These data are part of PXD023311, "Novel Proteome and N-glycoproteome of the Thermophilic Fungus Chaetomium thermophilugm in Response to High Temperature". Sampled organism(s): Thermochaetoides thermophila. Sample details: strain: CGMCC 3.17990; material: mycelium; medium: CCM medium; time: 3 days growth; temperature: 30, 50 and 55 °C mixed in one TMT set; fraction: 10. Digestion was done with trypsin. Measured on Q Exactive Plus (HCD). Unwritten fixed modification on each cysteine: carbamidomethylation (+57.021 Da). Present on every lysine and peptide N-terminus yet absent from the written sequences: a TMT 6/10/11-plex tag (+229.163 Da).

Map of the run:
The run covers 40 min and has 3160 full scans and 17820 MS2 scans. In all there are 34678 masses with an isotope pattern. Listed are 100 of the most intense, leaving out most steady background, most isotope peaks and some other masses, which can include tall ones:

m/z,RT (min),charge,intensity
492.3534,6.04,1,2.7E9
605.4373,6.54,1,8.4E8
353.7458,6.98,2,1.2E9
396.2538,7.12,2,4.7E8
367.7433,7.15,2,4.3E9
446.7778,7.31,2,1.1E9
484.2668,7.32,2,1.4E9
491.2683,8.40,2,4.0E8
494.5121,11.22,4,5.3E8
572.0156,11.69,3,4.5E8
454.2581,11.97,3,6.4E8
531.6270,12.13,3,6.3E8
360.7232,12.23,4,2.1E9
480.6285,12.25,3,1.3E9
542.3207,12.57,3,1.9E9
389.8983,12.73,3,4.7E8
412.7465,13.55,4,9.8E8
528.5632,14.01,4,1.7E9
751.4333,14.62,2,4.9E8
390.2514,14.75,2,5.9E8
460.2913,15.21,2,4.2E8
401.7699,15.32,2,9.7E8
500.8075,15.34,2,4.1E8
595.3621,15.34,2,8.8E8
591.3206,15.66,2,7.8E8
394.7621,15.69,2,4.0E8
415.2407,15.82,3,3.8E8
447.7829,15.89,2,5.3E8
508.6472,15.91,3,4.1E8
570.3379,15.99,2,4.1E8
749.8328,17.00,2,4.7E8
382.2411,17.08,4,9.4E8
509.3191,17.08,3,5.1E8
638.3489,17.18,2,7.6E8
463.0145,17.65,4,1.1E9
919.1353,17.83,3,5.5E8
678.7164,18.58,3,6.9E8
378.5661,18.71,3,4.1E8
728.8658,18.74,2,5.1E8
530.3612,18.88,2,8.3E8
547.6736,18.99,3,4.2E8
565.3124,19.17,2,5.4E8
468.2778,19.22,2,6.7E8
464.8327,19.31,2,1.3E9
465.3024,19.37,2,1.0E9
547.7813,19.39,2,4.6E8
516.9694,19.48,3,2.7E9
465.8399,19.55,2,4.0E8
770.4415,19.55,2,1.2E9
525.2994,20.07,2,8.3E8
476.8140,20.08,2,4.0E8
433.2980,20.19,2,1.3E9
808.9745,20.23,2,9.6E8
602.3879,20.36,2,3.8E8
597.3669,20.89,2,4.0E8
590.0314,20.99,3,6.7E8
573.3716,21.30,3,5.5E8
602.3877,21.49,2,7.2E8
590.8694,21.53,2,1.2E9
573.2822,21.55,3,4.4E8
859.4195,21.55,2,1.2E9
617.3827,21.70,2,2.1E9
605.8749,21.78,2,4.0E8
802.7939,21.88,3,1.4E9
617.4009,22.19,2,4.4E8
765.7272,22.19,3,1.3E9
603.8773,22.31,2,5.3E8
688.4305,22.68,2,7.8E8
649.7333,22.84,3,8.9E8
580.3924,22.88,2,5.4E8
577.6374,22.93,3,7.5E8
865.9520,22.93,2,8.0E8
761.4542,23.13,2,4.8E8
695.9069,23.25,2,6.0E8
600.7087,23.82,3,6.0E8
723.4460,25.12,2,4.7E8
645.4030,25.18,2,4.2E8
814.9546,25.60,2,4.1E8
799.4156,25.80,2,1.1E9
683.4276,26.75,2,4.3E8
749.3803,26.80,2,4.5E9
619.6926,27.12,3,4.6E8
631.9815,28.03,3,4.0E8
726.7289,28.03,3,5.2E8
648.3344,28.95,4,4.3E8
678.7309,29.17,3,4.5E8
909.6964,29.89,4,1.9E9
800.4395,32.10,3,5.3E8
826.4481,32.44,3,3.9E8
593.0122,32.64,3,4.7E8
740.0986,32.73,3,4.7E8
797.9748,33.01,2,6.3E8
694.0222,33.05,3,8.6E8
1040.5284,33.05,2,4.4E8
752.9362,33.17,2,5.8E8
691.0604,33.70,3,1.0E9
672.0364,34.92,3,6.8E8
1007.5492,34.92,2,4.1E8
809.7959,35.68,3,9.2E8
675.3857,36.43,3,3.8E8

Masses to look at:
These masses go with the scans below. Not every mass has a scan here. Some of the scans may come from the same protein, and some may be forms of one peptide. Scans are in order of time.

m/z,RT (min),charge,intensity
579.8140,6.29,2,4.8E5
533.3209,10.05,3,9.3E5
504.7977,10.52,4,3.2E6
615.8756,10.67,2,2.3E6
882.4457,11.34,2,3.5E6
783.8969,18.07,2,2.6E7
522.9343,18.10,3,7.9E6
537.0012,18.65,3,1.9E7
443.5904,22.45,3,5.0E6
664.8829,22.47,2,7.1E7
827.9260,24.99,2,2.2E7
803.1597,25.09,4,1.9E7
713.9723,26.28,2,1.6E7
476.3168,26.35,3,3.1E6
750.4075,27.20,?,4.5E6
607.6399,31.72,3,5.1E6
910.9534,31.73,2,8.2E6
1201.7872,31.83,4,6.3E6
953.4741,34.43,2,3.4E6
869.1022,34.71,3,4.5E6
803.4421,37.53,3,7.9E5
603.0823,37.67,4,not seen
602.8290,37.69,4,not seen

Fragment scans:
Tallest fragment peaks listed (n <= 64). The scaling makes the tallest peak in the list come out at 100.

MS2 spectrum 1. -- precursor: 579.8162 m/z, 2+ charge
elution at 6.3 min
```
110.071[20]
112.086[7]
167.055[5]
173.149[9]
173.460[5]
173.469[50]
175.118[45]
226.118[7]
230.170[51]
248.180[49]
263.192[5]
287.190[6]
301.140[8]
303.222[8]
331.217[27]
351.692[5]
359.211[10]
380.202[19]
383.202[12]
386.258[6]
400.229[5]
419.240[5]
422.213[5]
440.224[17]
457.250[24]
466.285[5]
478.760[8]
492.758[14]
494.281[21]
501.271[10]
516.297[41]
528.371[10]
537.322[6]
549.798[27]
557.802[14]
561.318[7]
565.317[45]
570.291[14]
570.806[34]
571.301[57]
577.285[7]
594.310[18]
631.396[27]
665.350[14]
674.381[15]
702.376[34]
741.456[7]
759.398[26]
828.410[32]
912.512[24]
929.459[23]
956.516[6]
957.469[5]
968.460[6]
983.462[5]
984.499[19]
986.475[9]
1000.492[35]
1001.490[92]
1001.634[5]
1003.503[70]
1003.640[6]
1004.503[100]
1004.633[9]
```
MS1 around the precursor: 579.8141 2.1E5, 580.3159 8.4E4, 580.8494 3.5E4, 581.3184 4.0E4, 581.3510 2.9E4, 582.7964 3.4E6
Possible peptides:
  TYAHGPQR, probability 90%
Protein: Putative sporulation-related protein (CTHT_0047720, G0SAT6, Chaetomium thermophilum)
Assignments: y1 at 175.118 | y3 at 400.229 | y4 at 457.250 | y5 at 594.310 | y6 at 665.350 | y7 at 828.410 | b1 at 331.217 | b2 at 494.281 | b3 at 565.317 | b4 at 702.376 | b4^2+ at 351.692 | b5 at 759.398 | b5^2+ at 380.202 | b7^2+ at 492.758 | y3-NH3 at 383.202 | y4-NH3 at 440.224 | y5-NH3 at 577.285 | a1 at 303.222 | a2 at 466.285 | a3 at 537.322 | a4 at 674.381 | parent-H2O^2+ at 570.806 | parent-NH3^2+ at 571.301 | immonium H at 110.071 | immonium R-NH3 at 112.086 | intact tag at 230.170

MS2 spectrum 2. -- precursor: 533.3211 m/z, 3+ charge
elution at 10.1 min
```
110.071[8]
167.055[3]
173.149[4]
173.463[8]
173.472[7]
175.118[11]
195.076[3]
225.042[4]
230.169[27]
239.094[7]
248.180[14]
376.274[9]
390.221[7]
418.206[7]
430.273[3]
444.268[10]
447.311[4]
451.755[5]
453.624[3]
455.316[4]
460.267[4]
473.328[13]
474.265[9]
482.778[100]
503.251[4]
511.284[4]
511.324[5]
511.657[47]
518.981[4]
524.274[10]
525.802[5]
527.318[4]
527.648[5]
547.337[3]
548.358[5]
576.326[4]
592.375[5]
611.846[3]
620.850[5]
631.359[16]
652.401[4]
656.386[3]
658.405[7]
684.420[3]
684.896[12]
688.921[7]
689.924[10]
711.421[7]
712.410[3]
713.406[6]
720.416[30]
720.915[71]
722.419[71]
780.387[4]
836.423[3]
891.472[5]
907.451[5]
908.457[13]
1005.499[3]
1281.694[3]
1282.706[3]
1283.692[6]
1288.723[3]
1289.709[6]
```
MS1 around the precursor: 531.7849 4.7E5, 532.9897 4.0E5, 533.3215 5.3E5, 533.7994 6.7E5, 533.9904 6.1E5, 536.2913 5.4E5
Possible peptides:
  GNKEYTAK, probability 80%
Protein: Protein transport protein SEC23 (CTHT_0066370, G0SGH7, Chaetomium thermophilum), if the peptide is right
Assignments: y1 at 376.274 | y2 at 447.311 | y3 at 548.358 | y4 at 711.421 | y7^2+ at 656.386 | b4^2+ at 444.268 | b5^2+ at 525.802 | b6^2+ at 576.326 | b7^2+ at 611.846 | parent-H2O^3+ at 527.318 | parent-NH3^3+ at 527.648 | intact tag at 230.169

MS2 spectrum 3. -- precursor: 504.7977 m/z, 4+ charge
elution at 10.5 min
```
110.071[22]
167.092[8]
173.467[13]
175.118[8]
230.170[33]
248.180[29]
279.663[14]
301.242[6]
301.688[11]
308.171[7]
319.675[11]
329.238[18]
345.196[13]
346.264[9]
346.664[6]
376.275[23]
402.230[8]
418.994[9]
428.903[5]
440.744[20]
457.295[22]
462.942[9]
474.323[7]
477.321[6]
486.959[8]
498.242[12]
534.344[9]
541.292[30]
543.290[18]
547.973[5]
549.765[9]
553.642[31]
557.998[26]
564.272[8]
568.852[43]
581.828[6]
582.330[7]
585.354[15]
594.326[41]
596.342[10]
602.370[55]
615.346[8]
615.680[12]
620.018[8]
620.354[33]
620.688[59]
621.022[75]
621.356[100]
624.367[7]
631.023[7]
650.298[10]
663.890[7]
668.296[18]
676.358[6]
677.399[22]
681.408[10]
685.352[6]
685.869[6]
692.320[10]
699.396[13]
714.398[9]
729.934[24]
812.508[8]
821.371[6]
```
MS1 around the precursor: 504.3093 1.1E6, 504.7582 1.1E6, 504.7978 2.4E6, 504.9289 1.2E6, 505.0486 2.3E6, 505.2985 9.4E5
Possible peptides:
  DGRPPQPARPLPEK, probability 99%
Protein: Kinase (CTHT_0007120, G0RYL5, Chaetomium thermophilum)
Assignments: y1 at 376.275 | y3 at 602.370 | y3^2+ at 301.688 | y5 at 812.508 | y8^2+ at 568.852 | y10^2+ at 681.408 | y11^2+ at 729.934 | y11^3+ at 486.959 | y13^3+ at 557.998 | b1 at 345.196 | b3^2+ at 279.663 | b6^2+ at 440.744 | b9^3+ at 402.230 | y9-NH3^2+ at 624.367 | b3-NH3 at 541.292 | b4-NH3^2+ at 319.675 | b9-NH3^2+ at 594.326 | b11-NH3^2+ at 699.396 | intact tag at 230.170

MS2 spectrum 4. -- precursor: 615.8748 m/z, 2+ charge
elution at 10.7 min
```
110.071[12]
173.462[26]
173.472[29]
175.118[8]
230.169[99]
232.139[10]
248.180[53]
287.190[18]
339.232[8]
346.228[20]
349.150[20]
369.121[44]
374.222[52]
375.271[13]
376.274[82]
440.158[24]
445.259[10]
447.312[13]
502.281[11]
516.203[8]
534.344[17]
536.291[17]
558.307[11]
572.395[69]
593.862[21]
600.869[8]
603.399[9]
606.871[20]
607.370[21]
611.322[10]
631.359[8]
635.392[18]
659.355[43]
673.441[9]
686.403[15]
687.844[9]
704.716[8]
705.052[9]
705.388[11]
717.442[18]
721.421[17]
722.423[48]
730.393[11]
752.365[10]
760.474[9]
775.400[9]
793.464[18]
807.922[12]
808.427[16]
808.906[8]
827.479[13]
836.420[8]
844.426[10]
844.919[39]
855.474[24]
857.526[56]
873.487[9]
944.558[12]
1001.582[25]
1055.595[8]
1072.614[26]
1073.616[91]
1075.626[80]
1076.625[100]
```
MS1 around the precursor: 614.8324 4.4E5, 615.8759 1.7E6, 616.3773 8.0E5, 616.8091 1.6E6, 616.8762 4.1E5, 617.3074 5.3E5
Possible peptides:
  GSPSTPVK, probability 99%
Protein: tRNA wybutosine-synthesizing protein 4 (CTHT_0005830, G0RY89, Chaetomium thermophilum)
Assignments: y1 at 376.274 | y3 at 572.395 | y4 at 673.441 | y5 at 760.474 | y6 at 857.526 | y7 at 944.558 | b1 at 287.190 | b2 at 374.222 | b4 at 558.307 | b5 at 659.355 | b7 at 855.474 | a2 at 346.228 | a5 at 631.359 | a7 at 827.479 | parent-H2O^2+ at 606.871 | intact tag at 230.169 | parent-H2O^2+ M+1 at 607.370

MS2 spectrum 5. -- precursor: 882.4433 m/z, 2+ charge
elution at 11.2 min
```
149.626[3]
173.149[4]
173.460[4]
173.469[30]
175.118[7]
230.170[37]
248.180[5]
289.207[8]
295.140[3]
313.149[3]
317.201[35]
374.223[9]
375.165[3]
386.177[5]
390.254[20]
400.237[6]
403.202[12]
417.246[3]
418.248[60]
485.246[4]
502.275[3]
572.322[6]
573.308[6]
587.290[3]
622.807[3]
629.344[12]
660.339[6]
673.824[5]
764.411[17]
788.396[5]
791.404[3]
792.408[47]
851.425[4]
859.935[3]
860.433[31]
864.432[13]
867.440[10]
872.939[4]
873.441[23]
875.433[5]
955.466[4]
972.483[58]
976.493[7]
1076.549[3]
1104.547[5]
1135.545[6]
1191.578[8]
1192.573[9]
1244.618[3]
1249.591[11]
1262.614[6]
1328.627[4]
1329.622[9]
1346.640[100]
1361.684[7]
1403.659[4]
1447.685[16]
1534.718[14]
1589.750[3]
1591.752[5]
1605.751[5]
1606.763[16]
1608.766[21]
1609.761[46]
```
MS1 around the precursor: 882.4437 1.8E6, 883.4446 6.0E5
Possible peptides:
  STPGGYPSQSAVGGGGR, probability 99%
Protein: Vesicular-fusion protein SEC18 (CTHT_0006660, G0RYH0, Chaetomium thermophilum)
Assignments: y1 at 175.118 | y5 at 403.202 | y6 at 502.275 | y7 at 573.308 | y8 at 660.339 | y9 at 788.396 | y10 at 875.433 | y11 at 972.483 | y12 at 1135.545 | y13 at 1192.573 | y14 at 1249.591 | y15 at 1346.640 | y15^2+ at 673.824 | y16 at 1447.685 | b1 at 317.201 | b2 at 418.248 | b4 at 572.322 | b5 at 629.344 | b6 at 792.408 | b8 at 976.493 | b9 at 1104.547 | b10 at 1191.578 | b11 at 1262.614 | b12 at 1361.684 | y5-NH3 at 386.177 | y6-NH3 at 485.246 | y15-H2O at 1328.627 | y15-NH3 at 1329.622 | b2-H2O at 400.237 | a1 at 289.207 | a2 at 390.254 | a6 at 764.411 | a9 at 1076.549 | parent-H2O^2+ at 873.441 | internal-PSQ-H2O at 295.140 | internal-PSQ at 313.149 | internal-PGGY at 375.165 | intact tag at 230.170

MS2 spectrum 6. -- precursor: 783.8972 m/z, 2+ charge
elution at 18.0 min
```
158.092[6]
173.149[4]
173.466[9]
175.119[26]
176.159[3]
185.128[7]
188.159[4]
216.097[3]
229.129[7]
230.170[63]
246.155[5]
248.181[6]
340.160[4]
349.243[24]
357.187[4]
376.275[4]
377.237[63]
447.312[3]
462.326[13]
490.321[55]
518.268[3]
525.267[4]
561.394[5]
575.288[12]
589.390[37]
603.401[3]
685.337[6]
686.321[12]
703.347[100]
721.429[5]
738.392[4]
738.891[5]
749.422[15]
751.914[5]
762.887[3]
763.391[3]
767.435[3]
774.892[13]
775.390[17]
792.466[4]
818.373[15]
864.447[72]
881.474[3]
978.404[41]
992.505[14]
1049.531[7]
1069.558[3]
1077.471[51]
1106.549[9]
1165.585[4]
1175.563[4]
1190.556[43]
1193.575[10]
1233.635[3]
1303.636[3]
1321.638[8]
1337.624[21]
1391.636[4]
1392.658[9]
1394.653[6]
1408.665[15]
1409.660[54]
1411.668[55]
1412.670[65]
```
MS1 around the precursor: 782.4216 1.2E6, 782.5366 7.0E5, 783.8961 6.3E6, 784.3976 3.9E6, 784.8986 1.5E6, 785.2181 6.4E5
Possible peptides:
  FIVCDQGGSQAR, probability 99%
Protein: Protein transport protein SEC23 (CTHT_0066370, G0SGH7, Chaetomium thermophilum)
Assignments: y1 at 175.119 | y2 at 246.155 | y5 at 518.268 | y6 at 575.288 | y7 at 703.347 | y8 at 818.373 | y9 at 978.404 | y10 at 1077.471 | y11 at 1190.556 | b1 at 377.237 | b2 at 490.321 | b3 at 589.390 | b4 at 749.422 | b5 at 864.447 | b6 at 992.505 | b7 at 1049.531 | b8 at 1106.549 | b9 at 1193.575 | b10 at 1321.638 | y1-NH3 at 158.092 | y2-NH3 at 229.129 | y3-NH3 at 357.187 | y7-H2O at 685.337 | y7-NH3 at 686.321 | b9-H2O at 1175.563 | b10-H2O at 1303.636 | a1 at 349.243 | a2 at 462.326 | a3 at 561.394 | a4 at 721.429 | a9 at 1165.585 | parent-H2O^2+ at 774.892 | parent-NH3^2+ at 775.390 | internal-SQ at 216.097 | intact tag at 230.170

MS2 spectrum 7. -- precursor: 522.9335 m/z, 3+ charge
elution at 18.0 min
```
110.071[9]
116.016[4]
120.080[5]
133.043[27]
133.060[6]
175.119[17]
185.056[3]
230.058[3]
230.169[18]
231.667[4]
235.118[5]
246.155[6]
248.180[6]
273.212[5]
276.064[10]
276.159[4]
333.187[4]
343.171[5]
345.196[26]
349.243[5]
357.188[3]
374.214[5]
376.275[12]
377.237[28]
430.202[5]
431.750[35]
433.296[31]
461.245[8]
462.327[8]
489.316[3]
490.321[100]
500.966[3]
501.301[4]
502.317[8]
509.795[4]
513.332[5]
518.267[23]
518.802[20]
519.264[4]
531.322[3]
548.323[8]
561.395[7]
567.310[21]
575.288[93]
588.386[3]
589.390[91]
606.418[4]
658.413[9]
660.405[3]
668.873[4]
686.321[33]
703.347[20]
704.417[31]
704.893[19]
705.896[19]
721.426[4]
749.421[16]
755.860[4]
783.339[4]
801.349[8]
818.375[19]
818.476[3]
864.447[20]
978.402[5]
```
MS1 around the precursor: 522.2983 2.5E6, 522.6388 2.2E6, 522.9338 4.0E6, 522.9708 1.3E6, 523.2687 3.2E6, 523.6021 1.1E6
The same neutral mass as scan 6, in a different charge state and at about the same time. The peaks in common include scan 6's b5, y1, y2, y5, y6, y7, y8 and y9.
Possible peptides:
  FIVCDQGGSQAR, probability 99%
Protein: Protein transport protein SEC23 (CTHT_0066370, G0SGH7, Chaetomium thermophilum)
Assignments: y1 at 175.119 | y2 at 246.155 | y3 at 374.214 | y4 at 461.245 | y5 at 518.267 | y6 at 575.288 | y7 at 703.347 | y8 at 818.375 | y9 at 978.402 | b1 at 377.237 | b2 at 490.321 | b3 at 589.390 | b4 at 749.421 | b5 at 864.447 | y3-NH3 at 357.188 | y7-NH3 at 686.321 | y7-H2O^2+ at 343.171 | y8-NH3 at 801.349 | a1 at 349.243 | a2 at 462.327 | a3 at 561.395 | a4 at 721.426 | internal-CD at 276.064 | immonium F at 120.080 | immonium C(cam) at 133.043 | intact tag at 230.169

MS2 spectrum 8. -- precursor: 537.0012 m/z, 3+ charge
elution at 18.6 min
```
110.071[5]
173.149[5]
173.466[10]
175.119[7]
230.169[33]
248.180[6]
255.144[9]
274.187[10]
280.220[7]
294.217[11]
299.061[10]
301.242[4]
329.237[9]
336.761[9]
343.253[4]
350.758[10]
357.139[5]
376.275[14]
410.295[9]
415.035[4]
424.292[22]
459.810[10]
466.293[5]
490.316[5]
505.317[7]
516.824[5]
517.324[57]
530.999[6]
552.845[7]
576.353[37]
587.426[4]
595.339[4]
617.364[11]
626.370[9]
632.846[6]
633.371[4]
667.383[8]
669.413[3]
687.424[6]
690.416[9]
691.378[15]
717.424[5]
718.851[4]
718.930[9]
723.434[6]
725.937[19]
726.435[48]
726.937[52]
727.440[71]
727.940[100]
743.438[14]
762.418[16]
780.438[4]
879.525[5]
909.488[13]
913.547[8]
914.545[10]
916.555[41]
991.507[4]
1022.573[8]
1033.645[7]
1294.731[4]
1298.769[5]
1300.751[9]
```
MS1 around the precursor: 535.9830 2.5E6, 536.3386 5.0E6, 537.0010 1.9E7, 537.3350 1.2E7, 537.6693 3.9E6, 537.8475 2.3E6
Possible peptides:
  KLFADAEK, probability 99%
Protein: Vesicular-fusion protein SEC18 (CTHT_0006660, G0RYH0, Chaetomium thermophilum)
Assignments: y1 at 376.275 | y2 at 505.317 | y3 at 576.353 | y4 at 691.378 | y5 at 762.418 | y6 at 909.488 | y7 at 1022.573 | b1 at 587.426 | b1^2+ at 294.217 | b2^2+ at 350.758 | b3^2+ at 424.292 | b4^2+ at 459.810 | b5 at 1033.645 | b5^2+ at 517.324 | b6^2+ at 552.845 | b7^2+ at 617.364 | parent-H2O^3+ at 530.999 | intact tag at 230.169

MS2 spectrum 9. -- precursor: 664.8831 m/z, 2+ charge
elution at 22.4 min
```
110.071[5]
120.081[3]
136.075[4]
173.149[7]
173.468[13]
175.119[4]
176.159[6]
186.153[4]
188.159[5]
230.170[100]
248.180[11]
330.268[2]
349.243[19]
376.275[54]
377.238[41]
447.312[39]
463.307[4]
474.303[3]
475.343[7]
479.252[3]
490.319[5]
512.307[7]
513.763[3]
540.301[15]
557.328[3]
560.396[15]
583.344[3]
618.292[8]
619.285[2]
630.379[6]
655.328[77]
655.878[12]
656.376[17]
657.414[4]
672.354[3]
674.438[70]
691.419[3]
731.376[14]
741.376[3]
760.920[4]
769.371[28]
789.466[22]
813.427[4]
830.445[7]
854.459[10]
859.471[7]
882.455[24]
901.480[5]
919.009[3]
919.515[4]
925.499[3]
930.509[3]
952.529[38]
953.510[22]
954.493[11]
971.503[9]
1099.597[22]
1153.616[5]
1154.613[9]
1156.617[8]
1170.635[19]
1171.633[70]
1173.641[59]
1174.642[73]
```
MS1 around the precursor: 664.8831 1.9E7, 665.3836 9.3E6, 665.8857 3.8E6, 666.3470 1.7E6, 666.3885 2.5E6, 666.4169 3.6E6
Possible peptides:
  FYDNLAK, probability 99%
Protein: Protein transport protein SEC23 (CTHT_0066370, G0SGH7, Chaetomium thermophilum)
Assignments: y1 at 376.275 | y2 at 447.312 | y3 at 560.396 | y4 at 674.438 | y5 at 789.466 | y6 at 952.529 | b1 at 377.238 | b2 at 540.301 | b3 at 655.328 | b4 at 769.371 | b5 at 882.455 | y4-NH3 at 657.414 | a1 at 349.243 | a2 at 512.307 | a4 at 741.376 | a5 at 854.459 | parent-H2O^2+ at 655.878 | parent-NH3^2+ at 656.376 | immonium F at 120.081 | immonium Y at 136.075 | intact tag at 230.170

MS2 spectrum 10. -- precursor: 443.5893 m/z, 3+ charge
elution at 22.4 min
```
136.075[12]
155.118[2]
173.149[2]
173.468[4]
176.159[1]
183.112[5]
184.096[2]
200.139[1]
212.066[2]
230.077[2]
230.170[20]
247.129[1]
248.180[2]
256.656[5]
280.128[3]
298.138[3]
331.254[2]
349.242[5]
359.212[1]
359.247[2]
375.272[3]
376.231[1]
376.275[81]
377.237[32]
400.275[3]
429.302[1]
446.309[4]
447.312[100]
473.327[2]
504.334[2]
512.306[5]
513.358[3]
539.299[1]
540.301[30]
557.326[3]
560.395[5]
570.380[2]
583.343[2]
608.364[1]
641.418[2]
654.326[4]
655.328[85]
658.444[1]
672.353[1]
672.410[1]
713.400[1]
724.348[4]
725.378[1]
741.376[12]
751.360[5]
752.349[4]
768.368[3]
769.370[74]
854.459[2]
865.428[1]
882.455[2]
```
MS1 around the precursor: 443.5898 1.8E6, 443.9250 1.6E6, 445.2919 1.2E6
Same neutral mass as scan 9, at another charge and at about the same time. Recurring here: that scan's b1, b2, b3, b4, b5, y1, y2 and y3.
Possible peptides:
  FYDNLAK, probability 99%
Protein: Protein transport protein SEC23 (CTHT_0066370, G0SGH7, Chaetomium thermophilum)
Assignments: y1 at 376.275 | y2 at 447.312 | y3 at 560.395 | b1 at 377.237 | b2 at 540.301 | b3 at 655.328 | b4 at 769.370 | b5 at 882.455 | y1-NH3 at 359.247 | y2-H2O at 429.302 | b4-H2O at 751.360 | b4-NH3 at 752.349 | b5-NH3 at 865.428 | a1 at 349.242 | a2 at 512.306 | a4 at 741.376 | a5 at 854.459 | internal-DN at 230.077 | immonium Y at 136.075 | intact tag at 230.170

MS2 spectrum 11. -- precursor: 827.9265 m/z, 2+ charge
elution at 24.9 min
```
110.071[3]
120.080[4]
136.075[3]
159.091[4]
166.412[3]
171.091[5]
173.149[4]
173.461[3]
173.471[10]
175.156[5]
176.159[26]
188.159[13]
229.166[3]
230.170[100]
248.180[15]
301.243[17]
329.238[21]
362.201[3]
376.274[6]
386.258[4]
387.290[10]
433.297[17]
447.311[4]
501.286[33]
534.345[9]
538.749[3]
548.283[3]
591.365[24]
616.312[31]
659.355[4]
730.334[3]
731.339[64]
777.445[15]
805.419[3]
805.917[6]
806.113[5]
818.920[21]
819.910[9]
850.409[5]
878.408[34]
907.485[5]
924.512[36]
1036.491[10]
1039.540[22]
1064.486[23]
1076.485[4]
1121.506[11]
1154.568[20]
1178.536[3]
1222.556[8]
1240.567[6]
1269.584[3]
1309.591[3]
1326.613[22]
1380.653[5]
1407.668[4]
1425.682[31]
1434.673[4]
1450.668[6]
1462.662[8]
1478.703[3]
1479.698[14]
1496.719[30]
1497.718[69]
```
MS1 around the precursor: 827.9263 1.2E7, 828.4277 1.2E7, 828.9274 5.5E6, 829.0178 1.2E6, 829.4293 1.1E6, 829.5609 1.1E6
Possible peptides: not identified

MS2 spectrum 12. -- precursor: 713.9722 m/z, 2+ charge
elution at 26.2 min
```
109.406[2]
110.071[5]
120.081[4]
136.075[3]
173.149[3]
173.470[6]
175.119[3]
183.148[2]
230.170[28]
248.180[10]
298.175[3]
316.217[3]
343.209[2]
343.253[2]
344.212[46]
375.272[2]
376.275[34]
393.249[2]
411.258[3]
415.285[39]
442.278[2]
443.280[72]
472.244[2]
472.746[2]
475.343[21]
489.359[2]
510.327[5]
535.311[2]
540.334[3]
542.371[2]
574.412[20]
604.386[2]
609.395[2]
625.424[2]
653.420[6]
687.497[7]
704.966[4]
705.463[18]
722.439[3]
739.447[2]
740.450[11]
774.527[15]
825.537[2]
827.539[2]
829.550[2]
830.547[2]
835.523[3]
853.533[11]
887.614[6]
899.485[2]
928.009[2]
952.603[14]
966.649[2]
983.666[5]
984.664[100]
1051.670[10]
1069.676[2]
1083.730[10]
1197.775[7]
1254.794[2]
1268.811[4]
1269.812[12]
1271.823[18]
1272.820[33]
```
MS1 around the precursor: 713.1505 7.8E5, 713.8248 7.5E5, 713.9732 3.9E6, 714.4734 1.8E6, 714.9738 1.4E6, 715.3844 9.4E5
Possible peptides:
  NVPLSIVVK, probability 99%
Protein: Vesicular-fusion protein SEC18 (CTHT_0006660, G0RYH0, Chaetomium thermophilum)
Assignments: y1 at 376.275 | y2 at 475.343 | y3 at 574.412 | y4 at 687.497 | y5 at 774.527 | y6 at 887.614 | y7 at 984.664 | y8 at 1083.730 | y8^2+ at 542.371 | b1 at 344.212 | b2 at 443.280 | b3 at 540.334 | b4 at 653.420 | b5 at 740.450 | b6 at 853.533 | b7 at 952.603 | b8 at 1051.670 | y7-H2O at 966.649 | b5-H2O at 722.439 | b6-H2O at 835.523 | a1 at 316.217 | a2 at 415.285 | a4 at 625.424 | a6 at 825.537 | parent-H2O^2+ at 704.966 | parent-NH3^2+ at 705.463 | internal-PLS at 298.175 | internal-PLSI at 411.258 | internal-PLSIV at 510.327 | internal-PLSIVV at 609.395 | intact tag at 230.170

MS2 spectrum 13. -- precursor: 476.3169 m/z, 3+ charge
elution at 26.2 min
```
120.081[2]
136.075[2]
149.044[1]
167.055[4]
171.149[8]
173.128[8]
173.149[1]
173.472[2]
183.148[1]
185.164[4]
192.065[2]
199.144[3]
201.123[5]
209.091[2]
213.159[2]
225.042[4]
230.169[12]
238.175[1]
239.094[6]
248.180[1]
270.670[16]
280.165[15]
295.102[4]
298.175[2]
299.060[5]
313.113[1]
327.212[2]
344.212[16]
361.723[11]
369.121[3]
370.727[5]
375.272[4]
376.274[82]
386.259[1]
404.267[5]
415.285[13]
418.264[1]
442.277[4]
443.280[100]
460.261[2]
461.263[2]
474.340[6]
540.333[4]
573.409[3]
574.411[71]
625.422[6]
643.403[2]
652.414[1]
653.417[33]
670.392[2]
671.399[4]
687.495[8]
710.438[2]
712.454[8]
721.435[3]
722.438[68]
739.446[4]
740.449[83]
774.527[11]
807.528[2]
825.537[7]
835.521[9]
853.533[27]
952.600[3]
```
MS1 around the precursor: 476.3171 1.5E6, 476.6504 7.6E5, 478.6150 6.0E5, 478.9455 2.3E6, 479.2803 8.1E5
The same neutral mass as scan 12, at another charge and at about the same time. The peaks in common include scan 12's b4, b5, b6, b7, y1, y3, y4 and y5.
Possible peptides:
  NVPLSIVVK, probability 99%
Protein: Vesicular-fusion protein SEC18 (CTHT_0006660, G0RYH0, Chaetomium thermophilum)
Assignments: y1 at 376.274 | y2^2+ at 238.175 | y3 at 574.411 | y4 at 687.495 | y5 at 774.527 | b1 at 344.212 | b2 at 443.280 | b3 at 540.333 | b4 at 653.417 | b5 at 740.449 | b6 at 853.533 | b7 at 952.600 | b5-H2O at 722.438 | b6-H2O at 835.521 | a2 at 415.285 | a4 at 625.422 | a5 at 712.454 | a6 at 825.537 | internal-VV-CO at 171.149 | internal-LS-CO at 173.128 | internal-IV-CO at 185.164 | internal-VV at 199.144 | internal-LS at 201.123 | internal-IV at 213.159 | internal-PLS-H2O at 280.165 | internal-PLS at 298.175 | intact tag at 230.169

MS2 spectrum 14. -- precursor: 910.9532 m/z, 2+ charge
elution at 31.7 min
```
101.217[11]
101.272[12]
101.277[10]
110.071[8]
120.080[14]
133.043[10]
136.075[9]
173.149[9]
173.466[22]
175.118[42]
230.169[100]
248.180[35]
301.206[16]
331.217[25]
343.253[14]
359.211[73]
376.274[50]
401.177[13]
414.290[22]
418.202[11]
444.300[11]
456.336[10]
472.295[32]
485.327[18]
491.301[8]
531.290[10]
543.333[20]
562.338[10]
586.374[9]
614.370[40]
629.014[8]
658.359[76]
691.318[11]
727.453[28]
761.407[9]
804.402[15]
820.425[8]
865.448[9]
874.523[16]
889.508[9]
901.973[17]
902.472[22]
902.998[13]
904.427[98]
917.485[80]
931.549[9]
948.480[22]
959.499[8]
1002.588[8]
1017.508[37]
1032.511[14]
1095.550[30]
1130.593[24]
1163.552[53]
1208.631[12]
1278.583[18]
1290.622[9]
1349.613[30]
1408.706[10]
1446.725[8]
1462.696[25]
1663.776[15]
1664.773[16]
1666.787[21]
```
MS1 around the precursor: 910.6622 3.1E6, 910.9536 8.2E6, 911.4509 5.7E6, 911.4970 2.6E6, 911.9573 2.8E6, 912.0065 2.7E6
Possible peptides:
  ELADMDILCIGGER, probability 99%
Protein: Putative sporulation-related protein (CTHT_0047720, G0SAT6, Chaetomium thermophilum)
Assignments: y1 at 175.118 | y4 at 418.202 | y5 at 531.290 | y6 at 691.318 | y7 at 804.402 | y8 at 917.485 | y9 at 1032.511 | y10 at 1163.552 | y11 at 1278.583 | y12 at 1349.613 | y13 at 1462.696 | b1 at 359.211 | b2 at 472.295 | b3 at 543.333 | b4 at 658.359 | b6 at 904.427 | b7 at 1017.508 | b8 at 1130.593 | b9 at 1290.622 | y4-NH3 at 401.177 | a1 at 331.217 | a2 at 444.300 | immonium C(cam) at 133.043 | intact tag at 230.169

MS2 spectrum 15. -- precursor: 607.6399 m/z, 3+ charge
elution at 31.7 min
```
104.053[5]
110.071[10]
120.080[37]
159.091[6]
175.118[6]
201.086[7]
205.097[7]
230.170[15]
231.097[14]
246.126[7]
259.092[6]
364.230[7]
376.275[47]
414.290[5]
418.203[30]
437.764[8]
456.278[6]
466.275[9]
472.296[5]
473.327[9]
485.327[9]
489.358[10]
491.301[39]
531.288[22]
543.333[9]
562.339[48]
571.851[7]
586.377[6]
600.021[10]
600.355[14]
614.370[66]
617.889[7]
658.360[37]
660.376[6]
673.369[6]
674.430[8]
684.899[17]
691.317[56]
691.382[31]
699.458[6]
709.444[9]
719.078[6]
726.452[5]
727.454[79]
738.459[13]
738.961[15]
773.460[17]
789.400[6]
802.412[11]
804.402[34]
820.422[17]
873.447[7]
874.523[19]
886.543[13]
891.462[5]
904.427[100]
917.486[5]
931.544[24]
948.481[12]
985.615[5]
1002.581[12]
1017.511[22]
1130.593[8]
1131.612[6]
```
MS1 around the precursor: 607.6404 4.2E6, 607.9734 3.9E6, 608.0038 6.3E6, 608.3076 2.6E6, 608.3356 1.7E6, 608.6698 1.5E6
Same neutral mass as scan 14, at another charge and at about the same time. Recurring here: that scan's b7, b8, y1, y4, y5, y6, y7 and y8.
Possible peptides:
  ELADMDILCIGGER, probability 99%
Protein: Putative sporulation-related protein (CTHT_0047720, G0SAT6, Chaetomium thermophilum)
Assignments: y1 at 175.118 | y4 at 418.203 | y5 at 531.288 | y6 at 691.317 | y7 at 804.402 | y8 at 917.486 | b2 at 472.296 | b3 at 543.333 | b4 at 658.360 | b5 at 789.400 | b6 at 904.427 | b7 at 1017.511 | b8 at 1130.593 | immonium M at 104.053 | intact tag at 230.170
Likely interfering peptide: ALAEIFGAEEADK, charge 3, m/z 608.00; its peaks: y1 at 376.275 | b2 at 414.290 | b3 at 485.327 | y2 at 491.301 | y3 at 562.339 | b4 at 614.370 | y4 at 691.382 | b5 at 727.454 | y5 at 820.422 | b6 at 874.523 | y6 at 891.462 | b7 at 931.544 | y7 at 948.481 | b8 at 1002.581

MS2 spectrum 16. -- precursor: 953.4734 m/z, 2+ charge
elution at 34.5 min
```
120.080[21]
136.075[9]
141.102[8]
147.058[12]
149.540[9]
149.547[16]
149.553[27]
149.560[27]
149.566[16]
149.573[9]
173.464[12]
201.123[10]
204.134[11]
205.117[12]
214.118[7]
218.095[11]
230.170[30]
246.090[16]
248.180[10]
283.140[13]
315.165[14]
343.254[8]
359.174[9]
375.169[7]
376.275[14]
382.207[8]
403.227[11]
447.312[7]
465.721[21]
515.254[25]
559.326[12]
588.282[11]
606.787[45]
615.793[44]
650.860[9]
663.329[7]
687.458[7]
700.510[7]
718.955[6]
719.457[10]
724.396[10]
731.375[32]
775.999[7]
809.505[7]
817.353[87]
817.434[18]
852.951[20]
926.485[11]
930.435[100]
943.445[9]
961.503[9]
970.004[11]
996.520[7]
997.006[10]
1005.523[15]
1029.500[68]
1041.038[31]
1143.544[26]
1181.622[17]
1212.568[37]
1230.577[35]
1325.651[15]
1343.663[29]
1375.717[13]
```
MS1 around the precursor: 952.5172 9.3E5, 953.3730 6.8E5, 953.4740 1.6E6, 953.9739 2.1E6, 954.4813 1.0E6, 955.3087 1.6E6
Possible peptides: not identified

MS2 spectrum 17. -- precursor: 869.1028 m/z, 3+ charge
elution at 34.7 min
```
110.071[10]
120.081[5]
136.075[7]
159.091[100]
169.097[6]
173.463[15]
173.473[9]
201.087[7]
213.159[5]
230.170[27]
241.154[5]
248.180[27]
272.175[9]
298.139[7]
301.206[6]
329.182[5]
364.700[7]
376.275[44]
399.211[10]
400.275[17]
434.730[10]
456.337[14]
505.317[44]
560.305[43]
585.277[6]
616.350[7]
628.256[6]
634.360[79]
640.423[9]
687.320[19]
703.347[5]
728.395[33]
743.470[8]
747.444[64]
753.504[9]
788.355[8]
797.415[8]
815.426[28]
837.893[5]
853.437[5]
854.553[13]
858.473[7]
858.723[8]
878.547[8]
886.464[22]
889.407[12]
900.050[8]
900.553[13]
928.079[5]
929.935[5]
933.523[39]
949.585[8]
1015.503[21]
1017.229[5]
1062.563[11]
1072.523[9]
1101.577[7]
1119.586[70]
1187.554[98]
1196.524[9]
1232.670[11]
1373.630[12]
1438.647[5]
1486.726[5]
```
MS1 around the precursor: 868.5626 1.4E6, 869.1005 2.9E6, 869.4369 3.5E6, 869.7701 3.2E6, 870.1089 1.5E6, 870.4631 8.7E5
Possible peptides:
  AVCPASAEGDWLGEWLEEK, probability 99%
Protein: Kynurenine formamidase (CTHT_0015770, G0S228, Chaetomium thermophilum)
Assignments: y1 at 376.275 | y2 at 505.317 | y3 at 634.360 | y4 at 747.444 | y5 at 933.523 | y6 at 1062.563 | y7 at 1119.586 | y8 at 1232.670 | b1 at 301.206 | b2 at 400.275 | b3 at 560.305 | b5 at 728.395 | b6 at 815.426 | b7 at 886.464 | b8 at 1015.503 | b9 at 1072.523 | b10 at 1187.554 | b11 at 1373.630 | b12 at 1486.726 | y3-H2O at 616.350 | y7-H2O at 1101.577 | b6-H2O at 797.415 | a7 at 858.473 | internal-PA at 169.097 | internal-AE at 201.087 | immonium W at 159.091 | intact tag at 230.170

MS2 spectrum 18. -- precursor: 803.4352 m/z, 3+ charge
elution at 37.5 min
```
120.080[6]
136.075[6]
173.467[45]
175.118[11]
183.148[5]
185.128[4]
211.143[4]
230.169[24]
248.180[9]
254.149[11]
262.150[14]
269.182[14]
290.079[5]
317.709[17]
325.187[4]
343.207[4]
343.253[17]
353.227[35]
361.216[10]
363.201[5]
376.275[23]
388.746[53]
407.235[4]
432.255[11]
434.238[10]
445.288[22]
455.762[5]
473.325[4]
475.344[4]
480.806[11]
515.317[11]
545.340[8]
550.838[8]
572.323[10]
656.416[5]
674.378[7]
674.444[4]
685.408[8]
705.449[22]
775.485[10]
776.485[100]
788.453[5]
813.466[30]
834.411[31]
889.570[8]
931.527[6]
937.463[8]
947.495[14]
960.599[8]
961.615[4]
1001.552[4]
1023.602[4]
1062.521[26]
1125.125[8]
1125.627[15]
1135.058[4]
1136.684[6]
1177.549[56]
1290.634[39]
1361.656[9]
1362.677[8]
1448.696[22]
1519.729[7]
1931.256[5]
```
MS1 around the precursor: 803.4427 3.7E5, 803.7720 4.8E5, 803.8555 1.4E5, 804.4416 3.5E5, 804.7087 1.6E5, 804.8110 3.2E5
Possible peptides:
  LPPPAALASAIDDICELAVSR, probability 99%
Protein: Proline dehydrogenase (CTHT_0074640, G0SI62, Chaetomium thermophilum)
Assignments: y1 at 175.118 | y2 at 262.150 | y3 at 361.216 | y4 at 432.255 | y5 at 545.340 | y6 at 674.378 | y7 at 834.411 | y8 at 947.495 | y9 at 1062.521 | y10 at 1177.549 | y11 at 1290.634 | y12 at 1361.656 | y13 at 1448.696 | y14 at 1519.729 | b1 at 343.253 | b5 at 705.449 | b6 at 776.485 | b7 at 889.570 | b8 at 960.599 | y3-H2O at 343.207 | internal-AL at 185.128 | internal-CE at 290.079 | internal-PPPA at 363.201 | internal-PPPAA at 434.238 | intact tag at 230.169

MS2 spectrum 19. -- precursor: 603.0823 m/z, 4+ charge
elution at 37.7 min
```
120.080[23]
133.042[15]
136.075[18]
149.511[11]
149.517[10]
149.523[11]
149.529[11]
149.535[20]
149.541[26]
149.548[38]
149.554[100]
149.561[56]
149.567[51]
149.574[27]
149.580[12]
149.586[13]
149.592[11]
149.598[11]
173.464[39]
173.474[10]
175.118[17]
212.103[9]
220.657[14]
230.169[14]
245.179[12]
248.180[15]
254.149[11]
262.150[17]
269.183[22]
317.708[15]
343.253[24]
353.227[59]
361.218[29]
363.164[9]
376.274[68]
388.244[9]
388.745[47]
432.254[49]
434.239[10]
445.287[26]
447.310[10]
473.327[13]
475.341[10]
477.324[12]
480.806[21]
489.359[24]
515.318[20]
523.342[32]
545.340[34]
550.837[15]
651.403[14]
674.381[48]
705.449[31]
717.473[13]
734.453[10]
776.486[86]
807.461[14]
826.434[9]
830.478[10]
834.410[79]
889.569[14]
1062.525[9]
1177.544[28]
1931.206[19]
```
Possible peptides:
  LPPPAALASAIDDICELAVSR via the M+1 peak, probability 99%
Protein: Proline dehydrogenase (CTHT_0074640, G0SI62, Chaetomium thermophilum)
Assignments: y1 at 175.118 | y2 at 262.150 | y3 at 361.218 | y4 at 432.254 | y5 at 545.340 | y6 at 674.381 | y7 at 834.410 | y9 at 1062.525 | y10 at 1177.544 | b1 at 343.253 | b5 at 705.449 | b6 at 776.486 | b7 at 889.569 | internal-PPPAA at 434.239 | immonium C(cam) at 133.042 | intact tag at 230.169

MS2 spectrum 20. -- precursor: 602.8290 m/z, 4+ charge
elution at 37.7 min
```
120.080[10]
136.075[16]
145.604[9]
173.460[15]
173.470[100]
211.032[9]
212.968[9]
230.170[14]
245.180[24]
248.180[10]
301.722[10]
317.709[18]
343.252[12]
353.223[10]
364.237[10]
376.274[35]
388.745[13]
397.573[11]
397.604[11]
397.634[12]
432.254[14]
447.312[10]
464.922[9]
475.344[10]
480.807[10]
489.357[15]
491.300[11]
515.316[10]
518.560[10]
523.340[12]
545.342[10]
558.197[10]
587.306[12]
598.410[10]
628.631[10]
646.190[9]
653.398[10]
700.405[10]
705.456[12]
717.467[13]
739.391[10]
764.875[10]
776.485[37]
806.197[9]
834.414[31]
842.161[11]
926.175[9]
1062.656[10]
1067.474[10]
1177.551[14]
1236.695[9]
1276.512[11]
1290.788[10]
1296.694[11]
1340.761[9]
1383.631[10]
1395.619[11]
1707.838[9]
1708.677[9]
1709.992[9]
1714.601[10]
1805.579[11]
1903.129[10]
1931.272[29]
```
The same neutral mass as scan 18, at another charge and at about the same time. Shared peaks include that scan's b1, b5, b6, y4, y5, y7 and y10.
Possible peptides:
  LPPPAALASAIDDICELAVSR, probability 90%
Protein: Proline dehydrogenase (CTHT_0074640, G0SI62, Chaetomium thermophilum)
Assignments: y4 at 432.254 | y5 at 545.342 | y7 at 834.414 | y10 at 1177.551 | b1 at 343.252 | b5 at 705.456 | b6 at 776.485 | intact tag at 230.170

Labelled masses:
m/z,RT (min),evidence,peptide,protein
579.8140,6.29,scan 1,TYAHGPQR,Putative sporulation-related protein (G0SAT6)
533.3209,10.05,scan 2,GNKEYTAK (uncertain),"Protein transport protein SEC23 (G0SGH7), if the peptide is right"
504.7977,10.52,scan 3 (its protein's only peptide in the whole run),DGRPPQPARPLPEK,Kinase (G0RYL5) (rests on one peptide)
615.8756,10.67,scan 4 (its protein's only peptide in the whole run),GSPSTPVK,tRNA wybutosine-synthesizing protein 4 (G0RY89) (rests on one peptide)
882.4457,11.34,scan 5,STPGGYPSQSAVGGGGR,Vesicular-fusion protein SEC18 (G0RYH0)
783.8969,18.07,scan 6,FIVCDQGGSQAR,Protein transport protein SEC23 (G0SGH7)
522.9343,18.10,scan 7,FIVCDQGGSQAR,Protein transport protein SEC23 (G0SGH7)
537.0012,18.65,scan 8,KLFADAEK,Vesicular-fusion protein SEC18 (G0RYH0)
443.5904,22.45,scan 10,FYDNLAK,Protein transport protein SEC23 (G0SGH7)
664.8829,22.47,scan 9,FYDNLAK,Protein transport protein SEC23 (G0SGH7)
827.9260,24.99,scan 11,not assigned,-
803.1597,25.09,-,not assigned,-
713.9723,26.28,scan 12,NVPLSIVVK,Vesicular-fusion protein SEC18 (G0RYH0)
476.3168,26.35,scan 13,NVPLSIVVK,Vesicular-fusion protein SEC18 (G0RYH0)
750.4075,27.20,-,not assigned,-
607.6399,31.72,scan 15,ELADMDILCIGGER,Putative sporulation-related protein (G0SAT6)
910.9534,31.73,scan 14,ELADMDILCIGGER,Putative sporulation-related protein (G0SAT6)
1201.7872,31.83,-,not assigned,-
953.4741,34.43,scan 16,not assigned,-
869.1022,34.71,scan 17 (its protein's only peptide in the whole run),AVCPASAEGDWLGEWLEEK,Kynurenine formamidase (G0S228) (rests on one peptide)
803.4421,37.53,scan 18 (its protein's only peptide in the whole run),LPPPAALASAIDDICELAVSR,Proline dehydrogenase (G0SI62) (rests on one peptide)
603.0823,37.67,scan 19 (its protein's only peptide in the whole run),LPPPAALASAIDDICELAVSR via the M+1 peak,Proline dehydrogenase (G0SI62) (rests on one peptide)
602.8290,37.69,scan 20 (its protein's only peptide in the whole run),LPPPAALASAIDDICELAVSR,Proline dehydrogenase (G0SI62) (rests on one peptide)

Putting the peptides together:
- Scans 1, 14 and 15: 2 peptides of Putative sporulation-related protein (CTHT_0047720, G0SAT6, Chaetomium thermophilum). These scans cover residues 493-500 and 709-722 of its 1096 residues.
- Scans 5, 8, 12 and 13: 3 peptides of Vesicular-fusion protein SEC18 (CTHT_0006660, G0RYH0, Chaetomium thermophilum). These scans cover residues 101-117, 269-277 and 430-437 of its 900 residues.
- Scans 6, 7, 9 and 10: 2 peptides of Protein transport protein SEC23 (CTHT_0066370, G0SGH7, Chaetomium thermophilum). These scans cover residues 333-339 and 709-720 of its 773 residues. Scan 2 may belong here too.